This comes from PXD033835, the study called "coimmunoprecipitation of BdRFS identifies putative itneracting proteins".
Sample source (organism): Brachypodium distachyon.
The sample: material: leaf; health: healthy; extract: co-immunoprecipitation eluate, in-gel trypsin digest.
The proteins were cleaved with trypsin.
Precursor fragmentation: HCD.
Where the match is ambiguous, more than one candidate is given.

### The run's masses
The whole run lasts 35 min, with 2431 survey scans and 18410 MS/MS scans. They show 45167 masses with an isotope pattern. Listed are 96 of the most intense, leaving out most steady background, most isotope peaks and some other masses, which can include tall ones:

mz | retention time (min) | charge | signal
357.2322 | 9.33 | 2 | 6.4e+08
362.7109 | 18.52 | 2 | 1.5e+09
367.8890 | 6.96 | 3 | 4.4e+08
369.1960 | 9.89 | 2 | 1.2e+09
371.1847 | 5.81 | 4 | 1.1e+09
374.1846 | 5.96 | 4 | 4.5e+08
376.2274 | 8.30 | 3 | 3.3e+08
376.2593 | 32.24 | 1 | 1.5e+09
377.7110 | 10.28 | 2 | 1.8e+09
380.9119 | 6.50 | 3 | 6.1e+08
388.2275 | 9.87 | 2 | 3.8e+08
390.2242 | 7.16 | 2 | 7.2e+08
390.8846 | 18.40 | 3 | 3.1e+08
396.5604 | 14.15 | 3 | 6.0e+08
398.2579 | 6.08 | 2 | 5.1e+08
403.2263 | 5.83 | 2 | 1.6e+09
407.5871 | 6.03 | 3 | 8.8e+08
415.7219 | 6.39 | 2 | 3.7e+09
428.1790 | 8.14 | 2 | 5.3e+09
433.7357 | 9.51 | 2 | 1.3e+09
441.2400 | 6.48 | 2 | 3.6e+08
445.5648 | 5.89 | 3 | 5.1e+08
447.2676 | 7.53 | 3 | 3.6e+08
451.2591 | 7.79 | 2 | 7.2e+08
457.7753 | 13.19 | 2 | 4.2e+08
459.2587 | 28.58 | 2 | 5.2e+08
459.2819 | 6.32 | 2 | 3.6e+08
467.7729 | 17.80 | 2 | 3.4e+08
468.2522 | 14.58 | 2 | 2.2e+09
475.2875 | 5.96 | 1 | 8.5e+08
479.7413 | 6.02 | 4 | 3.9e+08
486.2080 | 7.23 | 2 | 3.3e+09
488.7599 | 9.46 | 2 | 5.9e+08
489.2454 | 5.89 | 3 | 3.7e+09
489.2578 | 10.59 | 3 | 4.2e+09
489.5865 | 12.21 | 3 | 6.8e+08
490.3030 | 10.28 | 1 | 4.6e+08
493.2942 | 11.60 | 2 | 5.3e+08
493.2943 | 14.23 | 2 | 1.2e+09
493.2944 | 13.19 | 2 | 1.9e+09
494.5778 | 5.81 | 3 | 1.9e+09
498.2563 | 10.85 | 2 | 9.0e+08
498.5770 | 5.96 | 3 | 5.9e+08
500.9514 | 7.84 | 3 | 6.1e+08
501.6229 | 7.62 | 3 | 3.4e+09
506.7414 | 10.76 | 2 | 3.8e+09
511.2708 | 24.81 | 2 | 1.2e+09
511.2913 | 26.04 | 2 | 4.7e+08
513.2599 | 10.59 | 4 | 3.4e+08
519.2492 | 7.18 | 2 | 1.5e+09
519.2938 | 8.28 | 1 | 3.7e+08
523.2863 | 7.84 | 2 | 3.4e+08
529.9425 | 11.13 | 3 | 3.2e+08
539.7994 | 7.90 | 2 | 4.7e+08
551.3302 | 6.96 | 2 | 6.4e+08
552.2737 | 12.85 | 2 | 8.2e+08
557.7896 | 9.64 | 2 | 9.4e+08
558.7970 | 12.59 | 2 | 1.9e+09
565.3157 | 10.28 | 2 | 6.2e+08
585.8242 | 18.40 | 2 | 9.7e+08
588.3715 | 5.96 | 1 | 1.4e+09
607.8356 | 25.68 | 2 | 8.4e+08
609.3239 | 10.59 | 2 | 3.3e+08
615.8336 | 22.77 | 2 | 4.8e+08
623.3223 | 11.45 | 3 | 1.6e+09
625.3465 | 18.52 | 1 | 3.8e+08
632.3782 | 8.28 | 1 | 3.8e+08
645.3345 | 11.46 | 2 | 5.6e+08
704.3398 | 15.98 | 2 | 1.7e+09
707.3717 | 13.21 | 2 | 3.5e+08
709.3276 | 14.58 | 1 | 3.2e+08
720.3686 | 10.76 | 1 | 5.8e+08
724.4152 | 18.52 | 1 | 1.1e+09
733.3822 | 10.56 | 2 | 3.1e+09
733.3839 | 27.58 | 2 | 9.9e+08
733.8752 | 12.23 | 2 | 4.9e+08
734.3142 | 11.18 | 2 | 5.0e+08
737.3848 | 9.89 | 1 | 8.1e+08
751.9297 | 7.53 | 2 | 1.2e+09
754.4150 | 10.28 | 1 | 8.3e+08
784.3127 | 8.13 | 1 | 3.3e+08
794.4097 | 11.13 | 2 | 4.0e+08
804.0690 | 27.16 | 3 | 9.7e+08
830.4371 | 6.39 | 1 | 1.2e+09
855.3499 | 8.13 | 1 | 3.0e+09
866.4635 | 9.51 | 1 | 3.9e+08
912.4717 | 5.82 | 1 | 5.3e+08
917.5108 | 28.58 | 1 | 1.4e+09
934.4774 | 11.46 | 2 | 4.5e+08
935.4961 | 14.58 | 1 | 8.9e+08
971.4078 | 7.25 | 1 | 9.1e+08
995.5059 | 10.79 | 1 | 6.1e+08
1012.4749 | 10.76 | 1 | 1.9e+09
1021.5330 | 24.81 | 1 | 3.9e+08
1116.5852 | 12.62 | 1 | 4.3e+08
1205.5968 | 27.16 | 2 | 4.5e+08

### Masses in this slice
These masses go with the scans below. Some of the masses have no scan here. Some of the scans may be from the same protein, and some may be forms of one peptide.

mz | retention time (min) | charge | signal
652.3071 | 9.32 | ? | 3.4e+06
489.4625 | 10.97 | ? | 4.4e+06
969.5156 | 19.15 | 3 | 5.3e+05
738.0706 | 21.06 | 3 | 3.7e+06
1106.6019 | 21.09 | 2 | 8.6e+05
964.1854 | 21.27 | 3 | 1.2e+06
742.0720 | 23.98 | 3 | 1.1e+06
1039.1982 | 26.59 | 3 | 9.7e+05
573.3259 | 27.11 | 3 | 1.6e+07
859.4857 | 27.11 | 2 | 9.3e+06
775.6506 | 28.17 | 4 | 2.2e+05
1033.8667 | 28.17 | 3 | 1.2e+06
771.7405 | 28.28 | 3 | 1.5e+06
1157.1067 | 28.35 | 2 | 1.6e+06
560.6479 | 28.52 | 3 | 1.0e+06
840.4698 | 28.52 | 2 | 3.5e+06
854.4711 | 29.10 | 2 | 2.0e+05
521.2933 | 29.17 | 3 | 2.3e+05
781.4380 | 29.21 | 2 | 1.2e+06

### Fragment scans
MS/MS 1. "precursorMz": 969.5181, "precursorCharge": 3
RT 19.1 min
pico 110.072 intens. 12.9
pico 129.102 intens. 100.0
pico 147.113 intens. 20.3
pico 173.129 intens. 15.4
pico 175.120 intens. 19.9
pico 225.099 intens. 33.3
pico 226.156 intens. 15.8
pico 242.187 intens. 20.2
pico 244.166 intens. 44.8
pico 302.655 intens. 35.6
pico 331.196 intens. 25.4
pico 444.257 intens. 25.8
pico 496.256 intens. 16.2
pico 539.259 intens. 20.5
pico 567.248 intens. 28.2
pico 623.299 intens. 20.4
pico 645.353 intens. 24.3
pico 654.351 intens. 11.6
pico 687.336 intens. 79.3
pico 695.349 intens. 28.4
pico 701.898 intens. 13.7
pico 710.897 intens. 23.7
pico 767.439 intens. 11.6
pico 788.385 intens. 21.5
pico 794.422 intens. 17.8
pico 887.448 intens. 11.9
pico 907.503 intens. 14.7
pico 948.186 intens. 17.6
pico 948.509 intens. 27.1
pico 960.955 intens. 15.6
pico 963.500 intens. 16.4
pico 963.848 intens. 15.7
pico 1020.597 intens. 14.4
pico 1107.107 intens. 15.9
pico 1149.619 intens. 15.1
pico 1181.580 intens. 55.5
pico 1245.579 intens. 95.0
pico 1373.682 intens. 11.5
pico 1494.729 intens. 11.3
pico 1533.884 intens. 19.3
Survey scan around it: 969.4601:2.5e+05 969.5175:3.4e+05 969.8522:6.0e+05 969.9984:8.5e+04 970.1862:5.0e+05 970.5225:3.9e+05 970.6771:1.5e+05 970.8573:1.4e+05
Best hit: SLNDHKVLLEGTLLKPNM(ox)VTPGSDSPK
How sure: 0.99
From: Fructose-bisphosphate aldolase (LOC100832935, I1GXE4)
Identified fragments: 147.113 is y_1, 244.166 is y_2, 331.196 is y_3, 687.336 is y_7, 788.385 is y_8, 887.448 is y_9, 1245.579 is y_12, 623.299 is y_12++, 1373.682 is y_13, 567.248 is b_5, 695.349 is b_6, 794.422 is b_7, 907.503 is b_8, 1020.597 is b_9, 1149.619 is b_10, 654.351 is b_12++, 710.897 is b_13++, 1533.884 is b_14, 767.439 is b_14++, 129.102 is y_1-H2O, 226.156 is y_2-H2O, 1181.580 is y_12-CH4SO, 645.353 is b_12-H2O++, 701.898 is b_13-H2O++, 173.129 is a_2, 539.259 is a_5, 948.186 is p-CH4SO+++, 963.500 is p-H2O+++, 963.848 is p-NH3+++, 242.187 is int LK, 110.072 is imm. H

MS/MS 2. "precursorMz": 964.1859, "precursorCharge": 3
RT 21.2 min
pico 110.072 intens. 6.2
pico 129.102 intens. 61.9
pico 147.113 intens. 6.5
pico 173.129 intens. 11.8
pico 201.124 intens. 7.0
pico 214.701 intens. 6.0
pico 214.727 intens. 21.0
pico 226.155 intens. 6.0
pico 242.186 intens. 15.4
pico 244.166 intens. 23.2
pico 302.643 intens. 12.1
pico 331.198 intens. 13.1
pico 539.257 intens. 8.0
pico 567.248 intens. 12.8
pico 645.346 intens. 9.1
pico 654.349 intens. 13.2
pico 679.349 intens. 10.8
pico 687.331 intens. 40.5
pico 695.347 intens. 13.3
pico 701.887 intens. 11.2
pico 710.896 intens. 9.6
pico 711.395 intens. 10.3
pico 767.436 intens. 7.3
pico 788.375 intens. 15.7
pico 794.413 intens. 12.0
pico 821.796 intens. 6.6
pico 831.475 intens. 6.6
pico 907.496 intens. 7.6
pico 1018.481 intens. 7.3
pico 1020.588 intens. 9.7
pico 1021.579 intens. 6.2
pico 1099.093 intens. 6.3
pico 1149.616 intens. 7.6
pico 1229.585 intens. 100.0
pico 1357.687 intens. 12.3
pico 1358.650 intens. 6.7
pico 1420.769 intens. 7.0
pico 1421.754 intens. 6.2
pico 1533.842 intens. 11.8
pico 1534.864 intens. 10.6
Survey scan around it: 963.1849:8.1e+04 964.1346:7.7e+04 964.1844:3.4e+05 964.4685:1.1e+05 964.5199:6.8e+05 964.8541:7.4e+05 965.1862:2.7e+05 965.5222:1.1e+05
Relative to scan 1, the neutral mass is about 16.00 Da lighter. Shared peaks include that scan's b_12++, b_13++, b_14++, y_1, y_2, y_3, y_7 and y_8. Shifted by that mass: scan 1's y_12 to 1229.585, y_13 to 1357.687.
Best hit: SLNDHKVLLEGTLLKPNMVTPGSDSPK
How sure: 0.99
From: Fructose-bisphosphate aldolase (LOC100832935, I1GXE4)
Identified fragments: 147.113 is y_1, 244.166 is y_2, 331.198 is y_3, 687.331 is y_7, 788.375 is y_8, 1018.481 is y_10, 1229.585 is y_12, 1357.687 is y_13, 679.349 is y_13++, 201.124 is b_2, 567.248 is b_5, 695.347 is b_6, 794.413 is b_7, 907.496 is b_8, 1020.588 is b_9, 1149.616 is b_10, 654.349 is b_12++, 1420.769 is b_13, 710.896 is b_13++, 1533.842 is b_14, 767.436 is b_14++, 831.475 is b_15++, 129.102 is y_1-H2O, 226.155 is y_2-H2O, 645.346 is b_12-H2O++, 701.887 is b_13-H2O++, 173.129 is a_2, 539.257 is a_5, 242.186 is int LK, 110.072 is imm. H, 711.395 is b_13++ iso1

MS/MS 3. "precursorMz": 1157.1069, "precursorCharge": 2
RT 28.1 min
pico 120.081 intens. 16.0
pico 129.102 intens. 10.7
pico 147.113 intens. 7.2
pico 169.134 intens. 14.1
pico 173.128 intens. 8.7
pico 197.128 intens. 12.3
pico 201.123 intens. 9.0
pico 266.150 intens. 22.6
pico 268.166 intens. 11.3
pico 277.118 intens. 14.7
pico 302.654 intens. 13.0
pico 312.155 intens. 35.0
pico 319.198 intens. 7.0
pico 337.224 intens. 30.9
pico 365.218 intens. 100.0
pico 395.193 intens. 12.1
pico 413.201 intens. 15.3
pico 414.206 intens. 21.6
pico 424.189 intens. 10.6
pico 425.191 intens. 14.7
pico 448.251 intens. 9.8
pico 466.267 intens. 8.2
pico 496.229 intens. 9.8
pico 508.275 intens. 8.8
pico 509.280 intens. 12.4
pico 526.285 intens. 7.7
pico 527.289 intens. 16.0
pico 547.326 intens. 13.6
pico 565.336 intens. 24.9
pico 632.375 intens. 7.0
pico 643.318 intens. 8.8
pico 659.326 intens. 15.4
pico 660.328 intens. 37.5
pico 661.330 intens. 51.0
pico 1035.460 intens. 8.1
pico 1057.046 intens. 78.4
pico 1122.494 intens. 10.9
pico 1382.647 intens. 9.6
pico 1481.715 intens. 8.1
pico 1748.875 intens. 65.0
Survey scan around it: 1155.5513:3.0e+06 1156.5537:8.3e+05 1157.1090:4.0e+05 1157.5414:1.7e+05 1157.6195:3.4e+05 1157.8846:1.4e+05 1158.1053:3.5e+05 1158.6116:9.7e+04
Best hit: TVPPAVPGIVFLSGGQSEEEATK
How sure: 0.90
From: Fructose-bisphosphate aldolase (LOC100832935, I1GXE4)
Identified fragments: 147.113 is y_1, 319.198 is y_3, 1035.460 is y_10, 1122.494 is y_11, 1382.647 is y_13, 1481.715 is y_14, 1748.875 is y_17, 1057.046 is y_21++, 201.123 is b_2, 466.267 is b_5, 565.336 is b_6, 129.102 is y_1-H2O, 547.326 is b_6-H2O, 173.128 is a_2, 266.150 is int PPA, 268.166 is int PAV, 365.218 is int VPPA, 120.081 is imm. F

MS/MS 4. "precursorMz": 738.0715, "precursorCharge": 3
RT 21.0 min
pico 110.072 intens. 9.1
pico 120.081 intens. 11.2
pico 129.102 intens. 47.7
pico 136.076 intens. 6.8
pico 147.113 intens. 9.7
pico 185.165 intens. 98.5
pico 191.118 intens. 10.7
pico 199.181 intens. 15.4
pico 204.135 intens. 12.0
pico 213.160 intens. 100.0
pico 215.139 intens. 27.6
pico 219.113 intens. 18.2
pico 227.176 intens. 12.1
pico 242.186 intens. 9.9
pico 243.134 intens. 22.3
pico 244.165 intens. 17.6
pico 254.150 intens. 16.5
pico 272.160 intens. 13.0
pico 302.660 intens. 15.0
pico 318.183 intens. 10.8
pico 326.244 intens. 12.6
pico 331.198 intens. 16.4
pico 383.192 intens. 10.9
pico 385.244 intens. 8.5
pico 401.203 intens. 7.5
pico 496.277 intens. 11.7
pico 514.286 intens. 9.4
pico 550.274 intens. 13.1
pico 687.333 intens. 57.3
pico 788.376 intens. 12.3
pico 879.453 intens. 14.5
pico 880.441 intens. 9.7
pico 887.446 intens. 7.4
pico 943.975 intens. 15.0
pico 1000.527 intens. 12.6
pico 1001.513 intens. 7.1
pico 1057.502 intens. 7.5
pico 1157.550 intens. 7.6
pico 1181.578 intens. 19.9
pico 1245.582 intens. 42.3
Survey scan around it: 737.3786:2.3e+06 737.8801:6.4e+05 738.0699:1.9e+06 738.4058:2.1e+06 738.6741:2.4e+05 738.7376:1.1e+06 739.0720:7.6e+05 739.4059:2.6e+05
Compared with scan 1, this peptide measures about 694.34 Da lighter. The peaks in common include scan 1's y_1, y_2, y_3, y_7, y_8, y_9 and y_12. Moved by the same mass: scan 1's b_8 to 213.160 (b_2 here).
Best hit: VLLEGTLLKPNM(ox)VTPGSDSPK
How sure: 0.99
From: Fructose-bisphosphate aldolase (LOC100832935, I1GXE4)
Identified fragments: 147.113 is y_1, 244.165 is y_2, 331.198 is y_3, 687.333 is y_7, 788.376 is y_8, 887.446 is y_9, 1245.582 is y_12, 879.453 is y_17++, 943.975 is y_18++, 1000.527 is y_19++, 213.160 is b_2, 326.244 is b_3, 129.102 is y_1-H2O, 1181.578 is y_12-CH4SO, 185.165 is a_2, 199.181 is int LL-CO, 215.139 is int TL, 227.176 is int LL, 242.186 is int LK, 243.134 is int LE, 254.150 is int GTL-H2O, 272.160 is int GTL, 385.244 is int GTLL, 401.203 is int LEGT

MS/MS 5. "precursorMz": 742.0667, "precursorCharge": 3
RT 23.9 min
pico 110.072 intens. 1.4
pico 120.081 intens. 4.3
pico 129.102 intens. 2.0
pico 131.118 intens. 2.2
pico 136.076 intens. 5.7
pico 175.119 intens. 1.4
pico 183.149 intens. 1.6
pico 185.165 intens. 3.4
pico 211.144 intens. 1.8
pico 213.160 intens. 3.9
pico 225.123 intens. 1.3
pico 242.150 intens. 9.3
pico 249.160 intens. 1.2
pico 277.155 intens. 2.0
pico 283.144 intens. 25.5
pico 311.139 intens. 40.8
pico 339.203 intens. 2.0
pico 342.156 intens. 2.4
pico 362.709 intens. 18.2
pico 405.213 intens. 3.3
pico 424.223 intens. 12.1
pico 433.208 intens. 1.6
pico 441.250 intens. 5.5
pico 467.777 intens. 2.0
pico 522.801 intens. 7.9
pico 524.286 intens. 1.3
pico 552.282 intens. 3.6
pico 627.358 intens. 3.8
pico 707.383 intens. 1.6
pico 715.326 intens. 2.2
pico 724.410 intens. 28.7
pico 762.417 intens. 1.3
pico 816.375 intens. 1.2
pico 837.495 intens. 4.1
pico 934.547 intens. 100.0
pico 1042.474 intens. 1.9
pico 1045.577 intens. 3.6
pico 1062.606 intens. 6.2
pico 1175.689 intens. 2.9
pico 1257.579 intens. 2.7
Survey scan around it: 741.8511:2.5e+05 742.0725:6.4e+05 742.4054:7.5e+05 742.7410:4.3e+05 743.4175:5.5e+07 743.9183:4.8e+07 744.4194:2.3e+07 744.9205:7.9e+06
Best hit: VLLEGTLLKPNMVTPGS(fo)DSPK
How sure: 0.15
Next best: VLLEGTLLKPNMVTPGSDS(fo)PK, probability 0.15; VLLEGTLLKPNMVTPGSDSPK(fo), probability 0.10
The doubt is over which residue is modified.
From: Fructose-bisphosphate aldolase (LOC100832935, I1GXE4), if the peptide is right
Identified fragments for the first candidate: 715.326 is y_7, 816.375 is y_8, 1257.579 is y_12, 213.160 is b_2, 129.102 is y_1-H2O, 185.165 is a_2

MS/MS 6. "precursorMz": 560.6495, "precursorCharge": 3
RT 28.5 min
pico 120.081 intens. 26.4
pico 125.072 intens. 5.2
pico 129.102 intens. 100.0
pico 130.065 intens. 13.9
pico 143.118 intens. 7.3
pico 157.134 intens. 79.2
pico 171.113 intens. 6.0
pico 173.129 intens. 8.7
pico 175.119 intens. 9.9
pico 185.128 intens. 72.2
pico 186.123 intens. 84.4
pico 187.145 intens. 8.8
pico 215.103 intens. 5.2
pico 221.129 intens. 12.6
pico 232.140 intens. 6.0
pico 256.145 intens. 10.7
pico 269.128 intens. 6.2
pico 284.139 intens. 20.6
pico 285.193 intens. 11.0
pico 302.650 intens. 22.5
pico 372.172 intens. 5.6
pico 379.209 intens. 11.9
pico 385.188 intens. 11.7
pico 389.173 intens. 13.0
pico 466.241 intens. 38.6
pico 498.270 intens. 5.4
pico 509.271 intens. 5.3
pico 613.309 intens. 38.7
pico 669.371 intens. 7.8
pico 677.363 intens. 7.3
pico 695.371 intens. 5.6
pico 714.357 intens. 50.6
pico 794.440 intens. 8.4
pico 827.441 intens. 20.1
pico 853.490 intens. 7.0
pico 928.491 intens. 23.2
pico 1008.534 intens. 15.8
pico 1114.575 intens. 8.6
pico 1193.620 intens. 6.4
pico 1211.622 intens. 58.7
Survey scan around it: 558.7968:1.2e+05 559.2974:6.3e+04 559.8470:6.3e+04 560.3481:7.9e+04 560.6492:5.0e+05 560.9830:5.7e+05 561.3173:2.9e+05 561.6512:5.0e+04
Best hit: LAVGKPWTLTFSFGR
How sure: 0.99
From: Fructose-bisphosphate aldolase (LOC100832935, I1GXE4)
Identified fragments: 175.119 is y_1, 232.140 is y_2, 379.209 is y_3, 466.241 is y_4, 613.309 is y_5, 714.357 is y_6, 827.441 is y_7, 928.491 is y_8, 1114.575 is y_9, 1211.622 is y_10, 185.128 is b_2, 853.490 is b_8, 1193.620 is y_10-H2O, 157.134 is a_2, 143.118 is int AV-CO, 171.113 is int AV, 186.123 is int GK, 256.145 is int PW-CO, 284.139 is int PW, 285.193 is int VGK, 385.188 is int PWT, 498.270 is int PWTL, 120.081 is imm. F

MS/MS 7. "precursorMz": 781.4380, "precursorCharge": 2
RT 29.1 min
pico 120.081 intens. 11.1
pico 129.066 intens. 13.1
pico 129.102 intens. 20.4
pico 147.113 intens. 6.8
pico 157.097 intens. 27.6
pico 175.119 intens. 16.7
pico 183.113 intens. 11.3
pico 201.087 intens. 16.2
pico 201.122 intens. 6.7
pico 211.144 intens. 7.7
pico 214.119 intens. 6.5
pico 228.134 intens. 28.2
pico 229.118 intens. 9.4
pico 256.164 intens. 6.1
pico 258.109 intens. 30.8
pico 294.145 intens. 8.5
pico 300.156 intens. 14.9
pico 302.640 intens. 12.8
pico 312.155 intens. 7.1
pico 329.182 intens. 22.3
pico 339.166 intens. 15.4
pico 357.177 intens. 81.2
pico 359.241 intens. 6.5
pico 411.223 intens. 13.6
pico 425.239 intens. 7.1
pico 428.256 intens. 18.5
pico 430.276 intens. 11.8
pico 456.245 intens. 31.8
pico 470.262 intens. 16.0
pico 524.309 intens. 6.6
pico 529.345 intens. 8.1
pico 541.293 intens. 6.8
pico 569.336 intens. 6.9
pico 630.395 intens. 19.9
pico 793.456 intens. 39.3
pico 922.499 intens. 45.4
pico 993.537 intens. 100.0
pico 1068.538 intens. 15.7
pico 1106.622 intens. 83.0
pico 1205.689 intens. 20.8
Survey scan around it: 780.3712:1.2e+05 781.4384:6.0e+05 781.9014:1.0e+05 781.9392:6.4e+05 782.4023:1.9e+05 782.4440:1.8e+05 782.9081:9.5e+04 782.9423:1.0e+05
Best hit: VGAEVIAEYTVAALR
How sure: 0.99
From: Fructose-bisphosphate aldolase (LOC100832935, I1GXE4)
Identified fragments: 175.119 is y_1, 359.241 is y_3, 430.276 is y_4, 529.345 is y_5, 630.395 is y_6, 793.456 is y_7, 922.499 is y_8, 993.537 is y_9, 1106.622 is y_10, 1205.689 is y_11, 157.097 is b_2, 228.134 is b_3, 357.177 is b_4, 456.245 is b_5, 339.166 is b_4-H2O, 129.102 is a_2, 329.182 is a_4, 129.066 is int GA, 183.113 is int TV-H2O, 201.087 is int AE, 201.122 is int TV, 229.118 is int EV, 256.164 is int AAL, 258.109 is int GAE, 300.156 is int AEV

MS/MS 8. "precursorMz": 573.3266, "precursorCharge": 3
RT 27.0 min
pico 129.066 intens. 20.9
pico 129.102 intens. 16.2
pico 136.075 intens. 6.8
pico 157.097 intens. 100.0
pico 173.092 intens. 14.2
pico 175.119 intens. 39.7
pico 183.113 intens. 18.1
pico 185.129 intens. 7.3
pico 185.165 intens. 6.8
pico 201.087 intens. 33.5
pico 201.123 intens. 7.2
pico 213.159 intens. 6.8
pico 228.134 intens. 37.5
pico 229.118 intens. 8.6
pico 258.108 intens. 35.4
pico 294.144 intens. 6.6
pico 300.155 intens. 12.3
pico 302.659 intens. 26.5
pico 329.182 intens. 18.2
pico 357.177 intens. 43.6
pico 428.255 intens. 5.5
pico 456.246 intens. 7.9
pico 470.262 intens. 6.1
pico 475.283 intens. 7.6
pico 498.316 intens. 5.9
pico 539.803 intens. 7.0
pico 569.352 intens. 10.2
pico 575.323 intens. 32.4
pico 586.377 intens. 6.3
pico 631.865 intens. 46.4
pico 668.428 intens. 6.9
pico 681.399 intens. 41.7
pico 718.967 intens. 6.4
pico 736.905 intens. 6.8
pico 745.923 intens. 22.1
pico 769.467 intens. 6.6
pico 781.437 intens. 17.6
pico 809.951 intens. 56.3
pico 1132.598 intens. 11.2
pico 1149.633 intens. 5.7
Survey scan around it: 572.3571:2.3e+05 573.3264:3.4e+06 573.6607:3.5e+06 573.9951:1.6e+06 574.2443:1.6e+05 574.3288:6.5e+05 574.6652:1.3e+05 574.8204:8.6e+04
Compared with scan 7, this peptide measures about 156.10 Da heavier. Recurring here: scan 7's b_2, b_3, b_4, b_5 and y_1. Moved by the same mass: that scan's y_4 to 586.377 (y_5 here), y_9 to 1149.633 (y_10 here).
Best hit: VGAEVIAEYTVAALRR
How sure: 0.99
From: Fructose-bisphosphate aldolase (LOC100832935, I1GXE4)
Identified fragments: 175.119 is y_1, 586.377 is y_5, 475.283 is y_8++, 539.803 is y_9++, 1149.633 is y_10, 575.323 is y_10++, 631.865 is y_11++, 681.399 is y_12++, 745.923 is y_13++, 781.437 is y_14++, 809.951 is y_15++, 157.097 is b_2, 228.134 is b_3, 357.177 is b_4, 456.246 is b_5, 1132.598 is b_11, 498.316 is y_4-NH3, 569.352 is y_5-NH3, 769.467 is y_7-NH3, 129.102 is a_2, 329.182 is a_4, 129.066 is int GA, 173.092 is int AE-CO, 183.113 is int TV-H2O, 185.129 is int IA, 185.165 is int VI-CO, 201.087 is int AE, 201.123 is int TV, 213.159 is int VI, 229.118 is int EV, 258.108 is int GAE, 300.155 is int AEV, 136.075 is imm. Y

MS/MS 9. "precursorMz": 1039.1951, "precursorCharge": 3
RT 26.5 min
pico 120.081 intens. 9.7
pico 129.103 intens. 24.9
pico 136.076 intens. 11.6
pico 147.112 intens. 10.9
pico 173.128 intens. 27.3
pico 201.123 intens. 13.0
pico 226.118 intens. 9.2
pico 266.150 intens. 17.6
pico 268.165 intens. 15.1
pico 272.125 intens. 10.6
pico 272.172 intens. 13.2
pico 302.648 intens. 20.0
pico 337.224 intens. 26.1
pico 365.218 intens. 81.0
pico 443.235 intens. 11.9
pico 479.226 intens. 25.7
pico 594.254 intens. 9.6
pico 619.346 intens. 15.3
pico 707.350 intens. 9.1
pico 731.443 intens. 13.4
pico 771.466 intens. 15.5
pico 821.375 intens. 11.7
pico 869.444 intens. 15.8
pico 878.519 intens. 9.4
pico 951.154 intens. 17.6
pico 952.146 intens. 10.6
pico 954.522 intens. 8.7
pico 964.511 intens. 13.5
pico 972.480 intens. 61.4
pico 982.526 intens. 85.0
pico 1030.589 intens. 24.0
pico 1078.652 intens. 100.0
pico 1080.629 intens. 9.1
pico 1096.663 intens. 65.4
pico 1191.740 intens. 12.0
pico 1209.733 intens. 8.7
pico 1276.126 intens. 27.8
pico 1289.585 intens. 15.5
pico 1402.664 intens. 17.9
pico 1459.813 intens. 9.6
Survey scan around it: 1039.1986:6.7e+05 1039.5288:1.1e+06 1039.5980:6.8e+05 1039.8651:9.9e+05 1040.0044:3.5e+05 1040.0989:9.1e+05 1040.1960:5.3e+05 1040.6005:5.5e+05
Best hit: TVPPAVPGIVFLSGGQSEEEATKNLDAM(ox)NK
How sure: 0.60
From: Fructose-bisphosphate aldolase (LOC100832935, I1GXE4), if the peptide is right
Identified fragments: 147.112 is y_1, 479.226 is y_4, 594.254 is y_5, 821.375 is y_7, 1276.126 is y_24++, 972.480 is y_28+++, 201.123 is b_2, 129.103 is y_1-H2O, 173.128 is a_2, 120.081 is imm. F

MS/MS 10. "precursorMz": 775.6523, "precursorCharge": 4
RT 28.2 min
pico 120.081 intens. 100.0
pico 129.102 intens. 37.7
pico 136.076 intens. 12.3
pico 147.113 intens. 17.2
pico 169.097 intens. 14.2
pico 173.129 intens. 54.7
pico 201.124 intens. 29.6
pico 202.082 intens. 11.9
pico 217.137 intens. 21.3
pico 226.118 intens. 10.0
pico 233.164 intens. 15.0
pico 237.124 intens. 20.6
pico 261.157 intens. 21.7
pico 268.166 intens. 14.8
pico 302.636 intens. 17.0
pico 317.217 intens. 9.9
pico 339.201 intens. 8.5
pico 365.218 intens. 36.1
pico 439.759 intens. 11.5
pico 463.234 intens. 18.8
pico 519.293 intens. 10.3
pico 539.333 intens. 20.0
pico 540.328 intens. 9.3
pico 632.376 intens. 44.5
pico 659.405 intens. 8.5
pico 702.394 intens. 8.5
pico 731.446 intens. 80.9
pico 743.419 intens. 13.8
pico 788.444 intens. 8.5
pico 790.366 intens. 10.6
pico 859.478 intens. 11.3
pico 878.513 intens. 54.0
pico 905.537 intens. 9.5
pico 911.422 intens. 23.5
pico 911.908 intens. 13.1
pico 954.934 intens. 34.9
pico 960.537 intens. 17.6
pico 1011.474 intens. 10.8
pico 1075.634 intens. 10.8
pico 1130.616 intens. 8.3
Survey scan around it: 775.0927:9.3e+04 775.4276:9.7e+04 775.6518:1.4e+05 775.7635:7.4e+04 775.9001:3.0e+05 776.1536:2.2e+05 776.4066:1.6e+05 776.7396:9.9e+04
Best hit: TVPPAVPGIVFLSGGQSEEEATKNLDAMNK
How sure: 0.90
From: Fructose-bisphosphate aldolase (LOC100832935, I1GXE4)
Identified fragments: 147.113 is y_1, 261.157 is y_2, 463.234 is y_4, 790.366 is y_14++, 911.422 is y_17++, 954.934 is y_18++, 1011.474 is y_19++, 201.124 is b_2, 129.102 is y_1-H2O, 173.129 is a_2, 202.082 is int SGG, 268.166 is int PAV, 365.218 is int VPPA, 519.293 is int PPAVPG, 120.081 is imm. F

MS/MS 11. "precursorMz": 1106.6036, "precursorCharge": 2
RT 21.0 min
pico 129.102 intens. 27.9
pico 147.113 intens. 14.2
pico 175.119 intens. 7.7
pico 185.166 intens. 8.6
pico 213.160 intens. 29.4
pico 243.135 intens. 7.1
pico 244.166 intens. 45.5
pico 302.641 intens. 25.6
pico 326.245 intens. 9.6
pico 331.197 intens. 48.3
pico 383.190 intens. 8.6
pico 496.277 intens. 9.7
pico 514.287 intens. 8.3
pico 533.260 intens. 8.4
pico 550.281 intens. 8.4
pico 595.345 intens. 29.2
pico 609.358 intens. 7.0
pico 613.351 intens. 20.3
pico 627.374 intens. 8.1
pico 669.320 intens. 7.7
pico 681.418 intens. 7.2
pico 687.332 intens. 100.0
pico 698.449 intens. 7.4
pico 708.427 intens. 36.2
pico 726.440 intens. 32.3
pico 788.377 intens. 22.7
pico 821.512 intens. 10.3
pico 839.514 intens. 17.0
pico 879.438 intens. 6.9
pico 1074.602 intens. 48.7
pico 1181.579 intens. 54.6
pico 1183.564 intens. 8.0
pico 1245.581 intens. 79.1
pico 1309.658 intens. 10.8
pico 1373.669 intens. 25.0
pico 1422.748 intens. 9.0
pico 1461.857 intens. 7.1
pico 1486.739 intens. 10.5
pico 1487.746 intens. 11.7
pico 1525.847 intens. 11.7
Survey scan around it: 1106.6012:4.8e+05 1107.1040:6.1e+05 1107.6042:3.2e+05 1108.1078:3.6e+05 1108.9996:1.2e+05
Same neutral mass as scan 4, at another charge and at about the same time. Recurring here: that scan's b_2, b_3, y_1, y_2, y_3, y_7, y_8 and y_12.
Best hit: VLLEGTLLKPNM(ox)VTPGSDSPK
How sure: 0.99
From: Fructose-bisphosphate aldolase (LOC100832935, I1GXE4)
Identified fragments: 147.113 is y_1, 244.166 is y_2, 331.197 is y_3, 533.260 is y_5, 687.332 is y_7, 788.377 is y_8, 1245.581 is y_12, 1373.669 is y_13, 1486.739 is y_14, 213.160 is b_2, 326.245 is b_3, 613.351 is b_6, 726.440 is b_7, 839.514 is b_8, 1525.847 is b_14, 129.102 is y_1-H2O, 669.320 is y_7-H2O, 1181.579 is y_12-CH4SO, 595.345 is b_6-H2O, 708.427 is b_7-H2O, 821.512 is b_8-H2O, 185.166 is a_2, 698.449 is a_7, 1074.602 is p-CH4SO++, 243.135 is int LE, 1487.746 is y_14 iso1

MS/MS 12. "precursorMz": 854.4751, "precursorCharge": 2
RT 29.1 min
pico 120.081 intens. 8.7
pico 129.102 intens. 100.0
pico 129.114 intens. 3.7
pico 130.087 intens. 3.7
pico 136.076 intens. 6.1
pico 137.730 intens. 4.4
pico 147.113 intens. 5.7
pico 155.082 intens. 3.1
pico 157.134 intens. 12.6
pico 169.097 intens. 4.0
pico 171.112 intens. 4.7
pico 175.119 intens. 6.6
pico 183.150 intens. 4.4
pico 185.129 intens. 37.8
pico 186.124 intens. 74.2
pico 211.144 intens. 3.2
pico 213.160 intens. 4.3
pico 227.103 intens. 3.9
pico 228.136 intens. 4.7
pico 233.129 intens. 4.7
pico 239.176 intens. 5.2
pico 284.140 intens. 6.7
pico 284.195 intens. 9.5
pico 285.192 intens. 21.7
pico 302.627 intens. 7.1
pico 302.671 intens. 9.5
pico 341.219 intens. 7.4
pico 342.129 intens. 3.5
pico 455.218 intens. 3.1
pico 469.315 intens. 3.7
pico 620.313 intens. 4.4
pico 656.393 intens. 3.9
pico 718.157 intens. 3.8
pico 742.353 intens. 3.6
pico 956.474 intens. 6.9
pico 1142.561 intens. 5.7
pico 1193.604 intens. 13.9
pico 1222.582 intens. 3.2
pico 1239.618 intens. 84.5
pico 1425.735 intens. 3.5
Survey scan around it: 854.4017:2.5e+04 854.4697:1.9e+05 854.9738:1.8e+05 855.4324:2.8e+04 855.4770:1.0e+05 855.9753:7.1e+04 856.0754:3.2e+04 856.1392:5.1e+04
Compared with scan 6, this peptide measures about 28.01 Da heavier. Shared peaks include that scan's b_2 and y_1. Moved by the same mass: that scan's y_6 to 742.353, y_9 to 1142.561, y_10 to 1239.618.
Best hit: LAVGKPWTLTFS(fo)FGR
How sure: 0.50
Next best: LAVGKPWTLT(fo)FSFGR, probability 0.35
The doubt is over which residue is modified.
From: Fructose-bisphosphate aldolase (LOC100832935, I1GXE4)
Identified fragments for the first candidate: 175.119 is y_1, 742.353 is y_6, 1142.561 is y_9, 1239.618 is y_10, 620.313 is y_10++, 185.129 is b_2, 284.195 is b_3, 341.219 is b_4, 469.315 is b_5, 1222.582 is y_10-NH3, 157.134 is a_2, 228.136 is int AVG, 285.192 is int VGK, 120.081 is imm. F, 129.114 is imm. R

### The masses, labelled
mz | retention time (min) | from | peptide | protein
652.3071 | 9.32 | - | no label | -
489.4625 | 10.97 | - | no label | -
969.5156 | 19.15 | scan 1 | SLNDHKVLLEGTLLKPNM(ox)VTPGSDSPK | Fructose-bisphosphate aldolase (I1GXE4)
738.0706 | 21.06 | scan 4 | VLLEGTLLKPNM(ox)VTPGSDSPK | Fructose-bisphosphate aldolase (I1GXE4)
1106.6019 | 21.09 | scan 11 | VLLEGTLLKPNM(ox)VTPGSDSPK | Fructose-bisphosphate aldolase (I1GXE4)
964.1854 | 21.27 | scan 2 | SLNDHKVLLEGTLLKPNMVTPGSDSPK | Fructose-bisphosphate aldolase (I1GXE4)
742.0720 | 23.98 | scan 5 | VLLEGTLLKPNMVTPGS(fo)DSPK (only a guess) | Fructose-bisphosphate aldolase (I1GXE4), if the peptide is right
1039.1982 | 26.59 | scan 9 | TVPPAVPGIVFLSGGQSEEEATKNLDAM(ox)NK (uncertain) | Fructose-bisphosphate aldolase (I1GXE4), if the peptide is right
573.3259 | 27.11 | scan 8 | VGAEVIAEYTVAALRR | Fructose-bisphosphate aldolase (I1GXE4)
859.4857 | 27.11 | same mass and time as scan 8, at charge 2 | VGAEVIAEYTVAALRR | Fructose-bisphosphate aldolase (I1GXE4)
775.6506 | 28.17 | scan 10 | TVPPAVPGIVFLSGGQSEEEATKNLDAMNK | Fructose-bisphosphate aldolase (I1GXE4)
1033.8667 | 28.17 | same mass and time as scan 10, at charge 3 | TVPPAVPGIVFLSGGQSEEEATKNLDAMNK | Fructose-bisphosphate aldolase (I1GXE4)
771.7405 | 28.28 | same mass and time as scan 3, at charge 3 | TVPPAVPGIVFLSGGQSEEEATK | Fructose-bisphosphate aldolase (I1GXE4)
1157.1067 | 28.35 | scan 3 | TVPPAVPGIVFLSGGQSEEEATK | Fructose-bisphosphate aldolase (I1GXE4)
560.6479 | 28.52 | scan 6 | LAVGKPWTLTFSFGR | Fructose-bisphosphate aldolase (I1GXE4)
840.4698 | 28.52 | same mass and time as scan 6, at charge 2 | LAVGKPWTLTFSFGR | Fructose-bisphosphate aldolase (I1GXE4)
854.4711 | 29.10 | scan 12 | LAVGKPWTLTFS(fo)FGR (site uncertain) | Fructose-bisphosphate aldolase (I1GXE4)
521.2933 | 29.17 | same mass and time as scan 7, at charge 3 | VGAEVIAEYTVAALR | Fructose-bisphosphate aldolase (I1GXE4)
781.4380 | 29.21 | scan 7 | VGAEVIAEYTVAALR | Fructose-bisphosphate aldolase (I1GXE4)

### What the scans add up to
- Scans 1, 2, 3, 4, 6, 7, 8, 10, 11 and 12: 7 peptides of Fructose-bisphosphate aldolase (LOC100832935, I1GXE4). These scans cover residues 212-299 of its 360 residues. Scans 5 and 9 may belong here too.